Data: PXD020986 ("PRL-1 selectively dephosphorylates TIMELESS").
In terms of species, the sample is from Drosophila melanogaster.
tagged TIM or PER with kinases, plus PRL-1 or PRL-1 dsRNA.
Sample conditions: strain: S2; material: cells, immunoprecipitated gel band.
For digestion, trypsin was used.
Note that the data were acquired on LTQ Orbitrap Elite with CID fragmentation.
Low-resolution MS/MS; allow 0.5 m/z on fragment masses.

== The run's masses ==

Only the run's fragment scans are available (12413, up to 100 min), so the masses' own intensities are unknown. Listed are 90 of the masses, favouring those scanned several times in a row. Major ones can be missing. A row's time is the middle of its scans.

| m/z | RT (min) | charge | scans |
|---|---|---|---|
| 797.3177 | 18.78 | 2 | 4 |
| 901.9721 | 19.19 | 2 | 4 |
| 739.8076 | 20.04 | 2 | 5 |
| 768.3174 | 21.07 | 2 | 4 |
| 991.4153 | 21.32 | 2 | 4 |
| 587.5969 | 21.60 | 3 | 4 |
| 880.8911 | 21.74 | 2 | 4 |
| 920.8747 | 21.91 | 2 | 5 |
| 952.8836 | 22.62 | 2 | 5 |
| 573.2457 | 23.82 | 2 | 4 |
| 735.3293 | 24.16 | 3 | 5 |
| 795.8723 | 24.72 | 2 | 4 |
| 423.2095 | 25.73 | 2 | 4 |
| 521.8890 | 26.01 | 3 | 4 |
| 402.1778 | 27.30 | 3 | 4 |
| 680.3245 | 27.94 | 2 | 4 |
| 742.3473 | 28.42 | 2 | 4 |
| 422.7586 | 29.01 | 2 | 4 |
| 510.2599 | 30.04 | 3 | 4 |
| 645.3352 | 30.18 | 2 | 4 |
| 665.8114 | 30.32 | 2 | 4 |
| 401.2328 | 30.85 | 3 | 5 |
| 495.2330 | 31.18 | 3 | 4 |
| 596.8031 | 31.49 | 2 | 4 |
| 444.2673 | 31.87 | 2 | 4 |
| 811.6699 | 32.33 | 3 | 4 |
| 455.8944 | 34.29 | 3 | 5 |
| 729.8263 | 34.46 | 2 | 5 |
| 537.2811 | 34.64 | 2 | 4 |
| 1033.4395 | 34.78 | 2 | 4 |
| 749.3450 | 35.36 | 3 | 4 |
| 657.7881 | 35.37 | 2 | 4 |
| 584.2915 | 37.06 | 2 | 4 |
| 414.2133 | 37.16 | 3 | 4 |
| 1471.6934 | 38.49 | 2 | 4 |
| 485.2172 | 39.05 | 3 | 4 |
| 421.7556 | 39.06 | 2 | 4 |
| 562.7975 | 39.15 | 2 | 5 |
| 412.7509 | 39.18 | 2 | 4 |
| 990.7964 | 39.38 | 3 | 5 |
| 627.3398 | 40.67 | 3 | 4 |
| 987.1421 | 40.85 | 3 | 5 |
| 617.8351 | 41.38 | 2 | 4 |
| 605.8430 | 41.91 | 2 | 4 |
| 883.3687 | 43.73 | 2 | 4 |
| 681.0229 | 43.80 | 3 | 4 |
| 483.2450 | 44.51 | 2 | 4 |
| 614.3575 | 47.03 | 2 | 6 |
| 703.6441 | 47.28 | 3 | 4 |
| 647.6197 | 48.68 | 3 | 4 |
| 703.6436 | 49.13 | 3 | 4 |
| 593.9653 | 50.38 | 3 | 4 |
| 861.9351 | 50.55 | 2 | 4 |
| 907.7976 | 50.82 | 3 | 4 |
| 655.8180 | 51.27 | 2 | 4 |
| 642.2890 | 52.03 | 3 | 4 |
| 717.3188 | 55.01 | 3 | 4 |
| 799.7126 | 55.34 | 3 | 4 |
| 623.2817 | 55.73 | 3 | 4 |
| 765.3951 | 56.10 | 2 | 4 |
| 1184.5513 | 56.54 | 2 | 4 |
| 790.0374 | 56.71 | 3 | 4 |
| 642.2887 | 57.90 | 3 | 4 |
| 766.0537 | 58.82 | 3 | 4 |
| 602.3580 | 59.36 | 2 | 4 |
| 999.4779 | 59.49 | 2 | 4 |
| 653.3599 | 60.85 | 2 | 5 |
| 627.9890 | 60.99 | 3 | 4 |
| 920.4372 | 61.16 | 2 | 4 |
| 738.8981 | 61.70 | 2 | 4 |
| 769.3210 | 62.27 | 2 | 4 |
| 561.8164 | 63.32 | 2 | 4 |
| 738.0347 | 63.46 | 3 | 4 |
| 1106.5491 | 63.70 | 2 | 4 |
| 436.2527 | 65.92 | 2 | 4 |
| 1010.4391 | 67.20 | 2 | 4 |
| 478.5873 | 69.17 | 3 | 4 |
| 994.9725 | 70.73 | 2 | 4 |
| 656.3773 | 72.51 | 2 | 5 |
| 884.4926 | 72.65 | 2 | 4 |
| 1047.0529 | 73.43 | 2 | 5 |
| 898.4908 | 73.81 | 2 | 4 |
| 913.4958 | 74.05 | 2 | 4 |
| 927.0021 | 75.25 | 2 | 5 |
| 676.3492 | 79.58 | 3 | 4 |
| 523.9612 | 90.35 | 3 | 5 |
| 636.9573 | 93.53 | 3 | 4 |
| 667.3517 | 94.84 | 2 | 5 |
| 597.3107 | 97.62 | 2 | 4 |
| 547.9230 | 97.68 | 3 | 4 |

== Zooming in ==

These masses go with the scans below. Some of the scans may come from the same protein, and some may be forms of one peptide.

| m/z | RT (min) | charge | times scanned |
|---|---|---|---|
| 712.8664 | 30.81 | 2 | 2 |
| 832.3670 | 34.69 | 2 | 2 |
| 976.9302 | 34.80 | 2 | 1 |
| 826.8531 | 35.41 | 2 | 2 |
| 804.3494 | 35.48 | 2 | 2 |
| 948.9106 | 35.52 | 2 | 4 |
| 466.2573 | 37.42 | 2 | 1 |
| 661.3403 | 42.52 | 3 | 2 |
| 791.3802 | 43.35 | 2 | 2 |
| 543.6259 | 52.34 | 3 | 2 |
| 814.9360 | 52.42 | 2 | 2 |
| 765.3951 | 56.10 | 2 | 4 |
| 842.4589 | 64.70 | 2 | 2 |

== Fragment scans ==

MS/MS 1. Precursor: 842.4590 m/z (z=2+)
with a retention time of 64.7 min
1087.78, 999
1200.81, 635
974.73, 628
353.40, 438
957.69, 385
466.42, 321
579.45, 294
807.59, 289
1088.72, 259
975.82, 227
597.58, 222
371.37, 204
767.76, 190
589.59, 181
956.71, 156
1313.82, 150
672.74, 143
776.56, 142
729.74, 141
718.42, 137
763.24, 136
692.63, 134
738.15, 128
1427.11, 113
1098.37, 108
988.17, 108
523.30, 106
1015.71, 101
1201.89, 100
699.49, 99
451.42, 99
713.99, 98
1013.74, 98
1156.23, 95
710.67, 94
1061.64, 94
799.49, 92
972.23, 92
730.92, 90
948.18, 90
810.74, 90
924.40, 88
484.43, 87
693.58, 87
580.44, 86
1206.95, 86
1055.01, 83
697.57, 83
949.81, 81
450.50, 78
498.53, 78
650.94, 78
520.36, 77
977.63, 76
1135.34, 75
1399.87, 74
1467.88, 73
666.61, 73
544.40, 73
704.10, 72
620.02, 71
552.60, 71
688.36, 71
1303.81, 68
Rank 1: EQLLLLQQEEELAK
Probability: 99%
Peak annotations:
mz,ion
1087.78,y9
1200.81,y10
974.73,y8
353.40,b3-H2O
957.69,y8-NH3
466.42,b4-H2O
579.45,b5-H2O
1088.72,y9 isotope
975.82,y8 isotope
597.58,b5
371.37,b3
589.59,y5
956.71,y8-H2O
1313.82,y11
718.42,y6
692.63,b6-H2O
1427.11,y12
1201.89,y10 isotope
710.67,b6
484.43,b4
1206.95,b10-H2O
949.81,b8-NH3
544.40,y9++

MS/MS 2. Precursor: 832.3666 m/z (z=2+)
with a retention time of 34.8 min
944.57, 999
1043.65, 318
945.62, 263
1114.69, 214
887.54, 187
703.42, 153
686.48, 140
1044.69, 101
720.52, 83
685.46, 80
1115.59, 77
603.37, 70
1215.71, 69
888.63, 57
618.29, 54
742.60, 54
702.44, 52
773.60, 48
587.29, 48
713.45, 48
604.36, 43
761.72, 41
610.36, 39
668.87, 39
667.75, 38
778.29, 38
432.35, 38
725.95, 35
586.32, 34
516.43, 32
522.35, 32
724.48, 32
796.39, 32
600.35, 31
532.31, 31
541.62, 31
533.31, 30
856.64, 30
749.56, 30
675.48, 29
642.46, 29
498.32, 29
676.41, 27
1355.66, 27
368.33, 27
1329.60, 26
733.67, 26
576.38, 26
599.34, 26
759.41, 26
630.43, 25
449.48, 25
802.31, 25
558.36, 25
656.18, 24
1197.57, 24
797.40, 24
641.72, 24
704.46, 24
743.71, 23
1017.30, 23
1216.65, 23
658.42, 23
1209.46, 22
Rank 1: YGNNTAVGGGYD[+57.0215]QYK
Probability: 70%
Peak annotations:
mz,ion
944.57,y8
1043.65,y9
945.62,y8 isotope
1114.69,y10
887.54,y7
703.42,b7-NH3
1044.69,y9 isotope
720.52,b7
1115.59,y10 isotope
603.37,b6-H2O
1215.71,y11
888.63,y7 isotope
702.44,b7-H2O
773.60,y5
610.36,y4
432.35,b4-NH3
532.31,b5-H2O
759.41,b8-H2O
704.46,b7-NH3 isotope
1216.65,y11 isotope

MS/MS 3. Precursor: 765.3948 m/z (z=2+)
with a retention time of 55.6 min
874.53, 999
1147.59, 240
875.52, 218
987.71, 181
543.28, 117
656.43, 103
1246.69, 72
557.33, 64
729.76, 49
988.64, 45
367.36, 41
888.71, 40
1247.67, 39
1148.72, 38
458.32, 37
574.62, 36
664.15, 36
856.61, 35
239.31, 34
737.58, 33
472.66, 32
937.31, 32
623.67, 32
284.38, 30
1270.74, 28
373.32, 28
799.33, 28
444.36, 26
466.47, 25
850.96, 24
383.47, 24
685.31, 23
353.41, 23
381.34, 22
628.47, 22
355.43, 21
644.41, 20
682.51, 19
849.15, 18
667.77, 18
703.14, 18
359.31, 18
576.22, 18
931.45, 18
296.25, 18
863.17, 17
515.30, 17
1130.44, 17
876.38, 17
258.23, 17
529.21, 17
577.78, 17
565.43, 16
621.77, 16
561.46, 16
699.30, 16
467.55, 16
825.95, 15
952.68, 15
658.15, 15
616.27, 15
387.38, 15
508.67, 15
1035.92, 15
Rank 1: IAVVC[+57.0215]IPSED[+57.0215]ELK
Probability: 35%
Runners-up: IAVVC[+57.0215]IPSEDE[+57.0215]LK, 30%; IAVVC[+57.0215]IPSE[+57.0215]DELK, 5%
Peak annotations under the best match:
mz,ion
874.53,y7
1147.59,y9
875.52,y7 isotope
987.71,y8
543.28,b5 or y4-H2O
656.43,b6
1246.69,y10
988.64,y8 isotope
1247.67,y10 isotope
1148.72,y9 isotope
856.61,y7-H2O
284.38,b3
1270.74,b11
383.47,b4
628.47,a6
355.43,a4

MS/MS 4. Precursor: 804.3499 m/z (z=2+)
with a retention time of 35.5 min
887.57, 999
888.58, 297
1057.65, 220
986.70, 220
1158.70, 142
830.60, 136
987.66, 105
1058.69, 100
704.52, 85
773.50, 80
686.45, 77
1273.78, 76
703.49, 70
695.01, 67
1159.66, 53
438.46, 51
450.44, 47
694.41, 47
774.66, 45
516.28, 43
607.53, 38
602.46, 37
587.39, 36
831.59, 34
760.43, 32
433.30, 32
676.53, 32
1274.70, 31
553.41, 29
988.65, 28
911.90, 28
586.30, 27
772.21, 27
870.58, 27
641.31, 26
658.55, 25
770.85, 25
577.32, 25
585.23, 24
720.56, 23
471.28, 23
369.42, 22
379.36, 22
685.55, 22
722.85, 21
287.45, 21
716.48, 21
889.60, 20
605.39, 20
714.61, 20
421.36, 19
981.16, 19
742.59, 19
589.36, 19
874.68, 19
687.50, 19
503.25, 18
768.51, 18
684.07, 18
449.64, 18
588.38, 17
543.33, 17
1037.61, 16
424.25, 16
Rank 1: YGNN[+0.9840]TAVGGGYDQYK
Probability: 90%
Runners-up: YGN[+0.9840]NTAVGGGYDQYK, 10%
Peak annotations under the best match:
mz,ion
887.57,y8
888.58,y8 isotope
1057.65,y10
986.70,y9
1158.70,y11
830.60,y7
987.66,y9 isotope
1058.69,y10 isotope
704.52,b7-NH3
773.50,y6
1273.78,y12
703.49,b7-H2O
1159.66,y11 isotope
438.46,y3
450.44,b4
774.66,y6 isotope
831.59,y7 isotope
760.43,b8-H2O
433.30,b4-NH3
1274.70,y12 isotope
553.41,y4
870.58,y8-NH3
716.48,y5
605.39,b6-NH3
1037.61,b11-H2O

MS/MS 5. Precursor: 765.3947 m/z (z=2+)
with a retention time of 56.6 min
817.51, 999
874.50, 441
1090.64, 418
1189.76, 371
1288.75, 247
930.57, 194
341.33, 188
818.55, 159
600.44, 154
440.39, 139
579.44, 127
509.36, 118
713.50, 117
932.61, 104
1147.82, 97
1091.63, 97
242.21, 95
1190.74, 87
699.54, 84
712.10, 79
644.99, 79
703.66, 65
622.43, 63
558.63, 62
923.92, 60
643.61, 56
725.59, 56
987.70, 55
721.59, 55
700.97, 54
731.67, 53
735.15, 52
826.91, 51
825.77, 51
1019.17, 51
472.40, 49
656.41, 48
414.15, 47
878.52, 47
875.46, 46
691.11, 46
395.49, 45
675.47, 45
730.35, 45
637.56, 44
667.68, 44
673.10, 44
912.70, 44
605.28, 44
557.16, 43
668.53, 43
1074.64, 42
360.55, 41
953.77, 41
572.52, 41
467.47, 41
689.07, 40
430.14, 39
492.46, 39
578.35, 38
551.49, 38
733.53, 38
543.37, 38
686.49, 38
Rank 1: [+57.0215]-IAVVC[+57.0215]IPSEDELK
Probability: 75%
Peak annotations:
mz,ion
817.51,y7
1090.64,y9
1189.76,y10
1288.75,y11
930.57,y8
341.33,b3
818.55,y7 isotope
600.44,b5
440.39,b4
713.50,b6
1091.63,y9 isotope
242.21,b2
1190.74,y10 isotope
644.99,y11++

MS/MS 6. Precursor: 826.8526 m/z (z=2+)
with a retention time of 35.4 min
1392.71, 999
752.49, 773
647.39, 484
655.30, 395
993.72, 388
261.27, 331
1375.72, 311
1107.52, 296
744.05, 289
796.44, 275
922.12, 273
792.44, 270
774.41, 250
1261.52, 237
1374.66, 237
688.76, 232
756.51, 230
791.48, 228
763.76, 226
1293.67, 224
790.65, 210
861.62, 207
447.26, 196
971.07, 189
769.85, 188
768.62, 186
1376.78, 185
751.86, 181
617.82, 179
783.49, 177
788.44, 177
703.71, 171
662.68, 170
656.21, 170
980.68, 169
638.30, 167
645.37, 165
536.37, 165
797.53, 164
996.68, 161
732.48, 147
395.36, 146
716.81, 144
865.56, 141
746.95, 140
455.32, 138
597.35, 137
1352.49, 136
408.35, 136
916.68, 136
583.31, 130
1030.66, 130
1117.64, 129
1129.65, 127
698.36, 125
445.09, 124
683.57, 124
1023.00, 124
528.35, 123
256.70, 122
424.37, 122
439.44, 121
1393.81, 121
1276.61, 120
Rank 1: NYNSGSGGQQNWVQN
Probability: 99%
Peak annotations:
mz,ion
1392.71,b13
261.27,y2
1375.72,y13
1107.52,b11
1261.52,y12
1374.66,b13-H2O
1293.67,b12
1376.78,y13 isotope
788.44,y6
536.37,b5
865.56,b9
916.68,y7
1030.66,y9
1117.64,y10
528.35,y4-H2O
1393.81,b13 isotope
1276.61,b12-NH3

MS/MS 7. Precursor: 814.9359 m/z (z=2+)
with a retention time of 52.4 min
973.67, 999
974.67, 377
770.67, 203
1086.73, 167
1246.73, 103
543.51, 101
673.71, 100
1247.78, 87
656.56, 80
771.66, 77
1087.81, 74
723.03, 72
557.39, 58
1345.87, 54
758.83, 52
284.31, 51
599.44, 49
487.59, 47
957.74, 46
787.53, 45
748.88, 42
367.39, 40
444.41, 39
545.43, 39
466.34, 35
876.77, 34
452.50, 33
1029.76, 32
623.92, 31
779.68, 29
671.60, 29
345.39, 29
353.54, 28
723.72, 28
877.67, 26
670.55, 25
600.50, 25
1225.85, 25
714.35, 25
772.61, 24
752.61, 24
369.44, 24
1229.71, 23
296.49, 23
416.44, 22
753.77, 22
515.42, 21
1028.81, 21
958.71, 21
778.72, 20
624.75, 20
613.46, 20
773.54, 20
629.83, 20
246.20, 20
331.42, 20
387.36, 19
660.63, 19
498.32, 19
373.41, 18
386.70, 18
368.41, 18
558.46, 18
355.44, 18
Rank 1: IAVVC[+57.0215]IPSEDELKR
Probability: 99%
Peak annotations:
mz,ion
973.67,y8
974.67,y8 isotope
1086.73,y9
1246.73,y10
543.51,b5
673.71,y11++
1247.78,y10 isotope
656.56,b6
1087.81,y9 isotope
723.03,y12++
1345.87,y11
284.31,b3
487.59,y8++
545.43,y4
623.92,y10++
1229.71,y10-NH3
416.44,y3
515.42,a5
355.44,a4

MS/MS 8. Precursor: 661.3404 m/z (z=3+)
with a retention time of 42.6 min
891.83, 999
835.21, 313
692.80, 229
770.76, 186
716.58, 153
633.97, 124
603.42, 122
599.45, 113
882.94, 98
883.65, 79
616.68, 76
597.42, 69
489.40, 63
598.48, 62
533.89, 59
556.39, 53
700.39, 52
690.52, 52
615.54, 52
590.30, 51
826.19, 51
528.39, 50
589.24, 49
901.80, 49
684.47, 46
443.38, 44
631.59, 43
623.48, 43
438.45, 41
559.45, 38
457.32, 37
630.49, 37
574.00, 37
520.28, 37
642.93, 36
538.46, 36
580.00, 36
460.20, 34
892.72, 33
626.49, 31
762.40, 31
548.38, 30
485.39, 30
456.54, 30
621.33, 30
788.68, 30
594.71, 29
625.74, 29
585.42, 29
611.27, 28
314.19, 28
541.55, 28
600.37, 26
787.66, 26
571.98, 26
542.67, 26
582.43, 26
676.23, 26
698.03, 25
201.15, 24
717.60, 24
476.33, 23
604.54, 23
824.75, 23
Rank 1: AELERPPC[+57.0215]QNAINTLQK
Probability: 99%
Peak annotations:
mz,ion
891.83,y15++
835.21,y14++
692.80,y12++
770.76,y13++
716.58,y6
633.97,b11++
603.42,y5
599.45,b5
882.94,y15-H2O++ or y15-NH3++
489.40,y4
443.38,b4
585.42,y5-H2O
314.19,b3
600.37,b5 isotope
787.66,y7
582.43,b5-NH3
201.15,b2
717.60,y6 isotope
604.54,y5 isotope

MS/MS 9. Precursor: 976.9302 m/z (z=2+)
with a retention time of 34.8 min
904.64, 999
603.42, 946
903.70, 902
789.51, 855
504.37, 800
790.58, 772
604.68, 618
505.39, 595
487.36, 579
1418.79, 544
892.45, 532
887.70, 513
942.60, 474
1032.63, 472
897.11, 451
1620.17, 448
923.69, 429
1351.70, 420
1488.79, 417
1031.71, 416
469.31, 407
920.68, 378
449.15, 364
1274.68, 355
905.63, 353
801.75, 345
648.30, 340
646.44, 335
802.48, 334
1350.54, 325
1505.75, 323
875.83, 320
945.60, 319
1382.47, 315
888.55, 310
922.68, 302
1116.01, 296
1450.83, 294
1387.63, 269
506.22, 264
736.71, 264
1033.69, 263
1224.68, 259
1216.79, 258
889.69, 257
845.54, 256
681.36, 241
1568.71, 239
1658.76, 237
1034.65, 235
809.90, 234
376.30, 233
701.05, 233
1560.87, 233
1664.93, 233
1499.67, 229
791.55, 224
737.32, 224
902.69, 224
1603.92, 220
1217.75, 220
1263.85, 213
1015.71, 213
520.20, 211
Rank 1: [+57.0215]-NYNSGSGGQQNWVQNSR
Probability: 75%
Peak annotations:
mz,ion
603.42,y5
903.70,y7
789.51,y6
504.37,y4
1031.71,y8
449.15,b3
1350.54,b12
1216.79,y10
809.90,y15++
376.30,y3
1560.87,b14-NH3
737.32,b7
1217.75,y10 isotope

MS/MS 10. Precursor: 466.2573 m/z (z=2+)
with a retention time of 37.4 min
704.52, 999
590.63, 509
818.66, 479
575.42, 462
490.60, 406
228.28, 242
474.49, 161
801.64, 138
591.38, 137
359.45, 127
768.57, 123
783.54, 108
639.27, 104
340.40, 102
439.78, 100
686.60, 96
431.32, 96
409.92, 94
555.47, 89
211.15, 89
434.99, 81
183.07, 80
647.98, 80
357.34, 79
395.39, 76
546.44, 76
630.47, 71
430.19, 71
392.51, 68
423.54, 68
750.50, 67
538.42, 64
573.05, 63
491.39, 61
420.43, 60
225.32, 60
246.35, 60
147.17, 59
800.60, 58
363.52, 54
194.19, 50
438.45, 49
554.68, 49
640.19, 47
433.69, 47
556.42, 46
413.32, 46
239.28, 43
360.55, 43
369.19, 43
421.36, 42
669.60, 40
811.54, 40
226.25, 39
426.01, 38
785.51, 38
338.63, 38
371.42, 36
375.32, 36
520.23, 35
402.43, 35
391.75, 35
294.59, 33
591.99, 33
Rank 1: LNETDLVK
Probability: 99%
Peak annotations:
mz,ion
704.52,y6
818.66,y7
575.42,y5
228.28,b2
474.49,y4
801.64,y7-NH3
359.45,y3
768.57,b7-NH3
340.40,b3-NH3
686.60,b6 or y6-H2O
409.92,y7++
555.47,b5-H2O
211.15,b2-NH3
357.34,b3
246.35,y2
147.17,y1
800.60,y7-H2O
360.55,y3 isotope
785.51,b7

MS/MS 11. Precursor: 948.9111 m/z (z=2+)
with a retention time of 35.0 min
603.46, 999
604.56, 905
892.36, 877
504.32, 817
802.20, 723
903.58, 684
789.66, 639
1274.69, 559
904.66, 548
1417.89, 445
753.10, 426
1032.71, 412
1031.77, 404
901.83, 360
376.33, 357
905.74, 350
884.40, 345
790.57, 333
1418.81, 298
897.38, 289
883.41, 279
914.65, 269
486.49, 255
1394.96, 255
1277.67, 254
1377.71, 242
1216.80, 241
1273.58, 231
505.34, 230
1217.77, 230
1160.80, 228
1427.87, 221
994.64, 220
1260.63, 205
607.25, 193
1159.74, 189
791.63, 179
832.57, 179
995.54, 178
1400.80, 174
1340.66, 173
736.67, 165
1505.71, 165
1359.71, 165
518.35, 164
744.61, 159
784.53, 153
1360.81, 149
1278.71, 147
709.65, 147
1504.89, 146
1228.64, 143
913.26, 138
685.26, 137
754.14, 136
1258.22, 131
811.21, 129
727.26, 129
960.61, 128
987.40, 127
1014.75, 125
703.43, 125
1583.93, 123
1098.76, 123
Rank 1: NYN[+0.9840]SGSGGQQNWVQNSR
Probability: 50%
Runners-up: N[+0.9840]YNSGSGGQQNWVQNSR, 20%; NYNSGSGGQQ[+0.9840]NWVQNSR, 5%; NYNSGSGGQ[+0.9840]QNWVQNSR, 5%
Peak annotations under the best match:
mz,ion
603.46,y5
892.36,y16++
504.32,y4
903.58,y7
789.66,y6
1417.89,y13
753.10,y14++
1031.77,y8
376.33,y3
790.57,y6 isotope
1418.81,y13 isotope
1277.67,b12-NH3
1216.80,y10
1273.58,y11
505.34,y4 isotope
1217.77,y10 isotope
994.64,b10
607.25,b6-NH3
1159.74,y9
995.54,b10 isotope
1400.80,y13-NH3
1505.71,y14 isotope
1278.71,b12-NH3 isotope
709.65,y13++
1504.89,y14

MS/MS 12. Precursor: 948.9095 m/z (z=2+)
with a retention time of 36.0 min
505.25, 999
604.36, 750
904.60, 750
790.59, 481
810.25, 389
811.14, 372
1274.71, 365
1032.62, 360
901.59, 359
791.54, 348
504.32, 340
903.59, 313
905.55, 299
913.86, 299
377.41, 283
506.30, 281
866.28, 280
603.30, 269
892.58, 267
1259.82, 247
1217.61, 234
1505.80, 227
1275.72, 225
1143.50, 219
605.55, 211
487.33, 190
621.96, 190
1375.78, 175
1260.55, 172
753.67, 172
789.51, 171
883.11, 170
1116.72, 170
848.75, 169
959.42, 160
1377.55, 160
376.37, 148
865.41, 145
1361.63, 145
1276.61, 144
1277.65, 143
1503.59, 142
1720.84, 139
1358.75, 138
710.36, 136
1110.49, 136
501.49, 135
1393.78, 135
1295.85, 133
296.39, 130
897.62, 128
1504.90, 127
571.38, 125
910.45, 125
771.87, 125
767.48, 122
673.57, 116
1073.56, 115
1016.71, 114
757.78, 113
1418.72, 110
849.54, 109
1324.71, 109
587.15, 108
Rank 1: NYNSGSGGQQNWVQ[+0.9840]NSR
Probability: 30%
Runners-up: NYNSGSGGQQNWVQN[+0.9840]SR, 30%; NYNSGSGGQQN[+0.9840]WVQNSR, 25%; NYNSGSGGQQ[+0.9840]NWVQNSR, 5%
Peak annotations under the best match:
mz,ion
505.25,y4
604.36,y5
904.60,y7
790.59,y6
810.25,y15++
1274.71,y11
1032.62,y8
905.55,y7 isotope
506.30,y4 isotope
1217.61,y10
1505.80,y14
605.55,y5 isotope
487.33,y4-H2O
1375.78,b13-NH3
753.67,y14++
376.37,y3
865.41,b9
1361.63,y12
1503.59,b14-H2O
1418.72,y13

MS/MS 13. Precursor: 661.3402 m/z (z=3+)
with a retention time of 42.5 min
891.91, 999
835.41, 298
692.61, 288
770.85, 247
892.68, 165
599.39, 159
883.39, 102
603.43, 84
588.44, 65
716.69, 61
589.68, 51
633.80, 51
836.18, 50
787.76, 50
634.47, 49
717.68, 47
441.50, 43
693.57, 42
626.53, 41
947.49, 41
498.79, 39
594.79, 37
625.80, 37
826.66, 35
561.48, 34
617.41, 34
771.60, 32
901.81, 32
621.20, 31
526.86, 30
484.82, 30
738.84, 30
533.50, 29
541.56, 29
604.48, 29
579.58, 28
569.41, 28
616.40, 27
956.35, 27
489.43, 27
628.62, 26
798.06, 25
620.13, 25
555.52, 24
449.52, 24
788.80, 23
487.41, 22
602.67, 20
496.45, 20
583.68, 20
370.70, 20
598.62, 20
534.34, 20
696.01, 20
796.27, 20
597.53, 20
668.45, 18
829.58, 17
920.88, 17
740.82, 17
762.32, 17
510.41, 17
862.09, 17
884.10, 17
The same precursor as scan 8 and at about the same time. Shared peaks include that scan's b5, y4, y5, y6, y12++, y13++, y14++ and y15++.
Rank 1: AELERPPC[+57.0215]QNAINTLQK
Probability: 99%
Peak annotations:
mz,ion
891.91,y15++
835.41,y14++
692.61,y12++
770.85,y13++
599.39,b5
603.43,y5
716.69,y6
604.48,y5 isotope
489.43,y4

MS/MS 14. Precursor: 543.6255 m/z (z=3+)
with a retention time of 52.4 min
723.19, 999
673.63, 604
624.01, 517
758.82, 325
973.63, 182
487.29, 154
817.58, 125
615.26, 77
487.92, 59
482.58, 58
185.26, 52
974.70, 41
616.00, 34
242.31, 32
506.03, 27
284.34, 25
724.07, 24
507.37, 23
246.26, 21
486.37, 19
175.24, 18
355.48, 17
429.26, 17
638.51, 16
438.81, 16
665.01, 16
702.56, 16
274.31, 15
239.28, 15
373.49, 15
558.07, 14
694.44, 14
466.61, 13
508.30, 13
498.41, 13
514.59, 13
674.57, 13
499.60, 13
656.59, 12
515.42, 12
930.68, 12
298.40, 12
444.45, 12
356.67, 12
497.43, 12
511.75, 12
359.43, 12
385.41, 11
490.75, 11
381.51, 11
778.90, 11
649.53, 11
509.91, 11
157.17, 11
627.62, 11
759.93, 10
Same neutral mass as scan 7, in a different charge state and at about the same time. Shared peaks include scan 7's b3, y8, y8++, y10++, y11++ and y12++.
Rank 1: IAVVC[+57.0215]IPSEDELKR
Probability: 99%
Peak annotations:
mz,ion
723.19,y12++
673.63,y11++
624.01,y10++
758.82,y13++
973.63,y8
487.29,y8++
482.58,y12+++
185.26,b2
974.70,y8 isotope
284.34,b3

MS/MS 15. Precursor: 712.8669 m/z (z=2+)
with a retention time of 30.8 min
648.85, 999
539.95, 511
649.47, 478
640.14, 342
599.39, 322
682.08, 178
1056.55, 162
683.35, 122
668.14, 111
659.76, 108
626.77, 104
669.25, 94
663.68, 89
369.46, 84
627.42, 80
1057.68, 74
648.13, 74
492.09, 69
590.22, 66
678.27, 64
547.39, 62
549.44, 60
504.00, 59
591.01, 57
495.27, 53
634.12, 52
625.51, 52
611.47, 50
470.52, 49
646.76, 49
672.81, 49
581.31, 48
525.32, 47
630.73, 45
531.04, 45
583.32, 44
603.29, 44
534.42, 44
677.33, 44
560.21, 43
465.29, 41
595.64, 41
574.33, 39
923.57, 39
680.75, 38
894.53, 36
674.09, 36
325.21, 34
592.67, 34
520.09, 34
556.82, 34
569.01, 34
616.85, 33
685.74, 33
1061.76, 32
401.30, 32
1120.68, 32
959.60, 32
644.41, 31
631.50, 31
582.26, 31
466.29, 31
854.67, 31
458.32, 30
Rank 1: not identified

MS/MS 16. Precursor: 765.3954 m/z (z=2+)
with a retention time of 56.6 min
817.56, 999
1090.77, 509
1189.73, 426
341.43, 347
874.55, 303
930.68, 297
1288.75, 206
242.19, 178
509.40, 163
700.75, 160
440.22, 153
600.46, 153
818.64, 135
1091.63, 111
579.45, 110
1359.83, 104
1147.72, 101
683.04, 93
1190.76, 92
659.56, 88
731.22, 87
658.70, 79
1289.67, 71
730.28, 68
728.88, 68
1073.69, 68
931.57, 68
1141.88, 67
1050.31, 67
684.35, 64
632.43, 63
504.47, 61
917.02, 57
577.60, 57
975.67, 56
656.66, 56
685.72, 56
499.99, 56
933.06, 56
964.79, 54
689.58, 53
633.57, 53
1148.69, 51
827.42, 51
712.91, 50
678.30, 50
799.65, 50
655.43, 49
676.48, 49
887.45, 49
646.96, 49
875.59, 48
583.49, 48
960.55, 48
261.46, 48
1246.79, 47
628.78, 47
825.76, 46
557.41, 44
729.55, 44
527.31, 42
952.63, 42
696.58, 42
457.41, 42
Rank 1: [+57.0215]-IAVVC[+57.0215]IPSEDELK
Probability: 85%
Peak annotations:
mz,ion
817.56,y7
1090.77,y9
1189.73,y10
341.43,b3
930.68,y8
1288.75,y11
242.19,b2
600.46,b5
818.64,y7 isotope
1091.63,y9 isotope
1359.83,y12
1190.76,y10 isotope
1289.67,y11 isotope
1073.69,y9-NH3
931.57,y8 isotope
504.47,y4

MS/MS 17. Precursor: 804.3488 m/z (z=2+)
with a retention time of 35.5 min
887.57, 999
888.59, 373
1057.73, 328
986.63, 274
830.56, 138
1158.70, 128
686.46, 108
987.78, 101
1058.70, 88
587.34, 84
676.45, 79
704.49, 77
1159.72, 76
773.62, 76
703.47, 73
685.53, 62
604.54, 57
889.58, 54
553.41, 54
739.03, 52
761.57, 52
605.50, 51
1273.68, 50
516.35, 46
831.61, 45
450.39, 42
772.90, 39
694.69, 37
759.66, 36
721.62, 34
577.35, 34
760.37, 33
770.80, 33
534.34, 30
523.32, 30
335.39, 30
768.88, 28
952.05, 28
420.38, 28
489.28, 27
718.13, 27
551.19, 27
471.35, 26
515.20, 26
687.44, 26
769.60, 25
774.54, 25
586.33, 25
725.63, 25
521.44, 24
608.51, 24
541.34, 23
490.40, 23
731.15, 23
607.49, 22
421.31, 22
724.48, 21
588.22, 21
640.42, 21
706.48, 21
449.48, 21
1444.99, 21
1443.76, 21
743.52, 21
The same precursor as scan 4 and at about the same time. Recurring here: that scan's y4, y6, y7, y8, y9, y10, y11 and y12.
Rank 1: YGNN[+0.9840]TAVGGGYDQYK
Probability: 90%
Runners-up: YGN[+0.9840]NTAVGGGYDQYK, 5%
Peak annotations under the best match:
mz,ion
887.57,y8
888.59,y8 isotope
1057.73,y10
986.63,y9
830.56,y7
1158.70,y11
987.78,y9 isotope
1058.70,y10 isotope
704.49,b7-NH3
1159.72,y11 isotope
773.62,y6
703.47,b7-H2O
604.54,b6-H2O
553.41,y4
1273.68,y12
831.61,y7 isotope
450.39,b4
721.62,b7
534.34,b5-NH3
523.32,a5
335.39,b3
420.38,y3-H2O
774.54,y6 isotope
1443.76,b14-H2O

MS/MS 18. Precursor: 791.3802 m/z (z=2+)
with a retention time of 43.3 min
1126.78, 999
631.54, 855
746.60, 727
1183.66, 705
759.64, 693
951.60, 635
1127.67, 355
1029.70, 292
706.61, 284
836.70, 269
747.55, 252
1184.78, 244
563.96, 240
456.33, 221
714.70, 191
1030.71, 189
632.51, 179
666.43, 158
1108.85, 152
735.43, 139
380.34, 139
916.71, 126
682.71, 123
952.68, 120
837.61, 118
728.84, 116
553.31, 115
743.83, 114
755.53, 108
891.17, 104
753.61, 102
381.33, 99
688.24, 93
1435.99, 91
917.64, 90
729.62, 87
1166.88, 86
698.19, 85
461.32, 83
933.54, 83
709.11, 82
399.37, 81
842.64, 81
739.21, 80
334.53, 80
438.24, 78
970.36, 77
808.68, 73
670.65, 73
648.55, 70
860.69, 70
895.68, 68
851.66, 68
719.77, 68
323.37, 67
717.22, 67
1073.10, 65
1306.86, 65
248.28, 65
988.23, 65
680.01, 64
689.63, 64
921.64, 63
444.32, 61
Rank 1: unassigned

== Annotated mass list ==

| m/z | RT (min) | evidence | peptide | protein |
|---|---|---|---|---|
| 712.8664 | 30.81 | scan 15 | unknown | - |
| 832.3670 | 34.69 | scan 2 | YGNNTAVGGGYD[+57.0215]QYK (uncertain) | Uncharacterized protein, isoform C (E1JGL8), if the peptide is right |
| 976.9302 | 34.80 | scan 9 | [+57.0215]-NYNSGSGGQQNWVQNSR (uncertain) | Uncharacterized protein, isoform C (E1JGL8), if the peptide is right |
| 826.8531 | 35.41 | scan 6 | NYNSGSGGQQNWVQN | Uncharacterized protein, isoform C (E1JGL8) |
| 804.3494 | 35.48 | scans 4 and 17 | YGNN[+0.9840]TAVGGGYDQYK (site uncertain) | Uncharacterized protein, isoform C (E1JGL8) |
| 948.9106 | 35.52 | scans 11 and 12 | NYN[+0.9840]SGSGGQQNWVQNSR (site uncertain) | Uncharacterized protein, isoform C (E1JGL8) |
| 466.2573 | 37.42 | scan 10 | LNETDLVK | HDAC4 |
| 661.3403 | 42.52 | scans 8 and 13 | AELERPPC[+57.0215]QNAINTLQK | HDAC4 |
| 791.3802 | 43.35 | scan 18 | unknown | - |
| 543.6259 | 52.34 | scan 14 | IAVVC[+57.0215]IPSEDELKR | Uncharacterized protein, isoform C (E1JGL8) |
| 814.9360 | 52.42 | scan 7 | IAVVC[+57.0215]IPSEDELKR | Uncharacterized protein, isoform C (E1JGL8) |
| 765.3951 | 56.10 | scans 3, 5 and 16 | [+57.0215]-IAVVC[+57.0215]IPSEDELK | Uncharacterized protein, isoform C (E1JGL8) |
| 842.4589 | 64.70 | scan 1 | EQLLLLQQEEELAK | HDAC4 |

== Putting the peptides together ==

- Scans 1, 8, 10 and 13: 3 peptides of histone deacetylase (HDAC4, M9PHQ2). These scans cover residues 741-754, 874-881 and 1186-1202 of its 1269 residues.
- Scans 4, 6, 7, 11, 12, 14, 16 and 17: 5 peptides of Uncharacterized protein, isoform C (Dmel\CG30122, E1JGL8). These scans cover residues 813-826, 963-979 and 1112-1126 of its 1272 residues. Scans 2, 3, 5 and 9 may belong here too.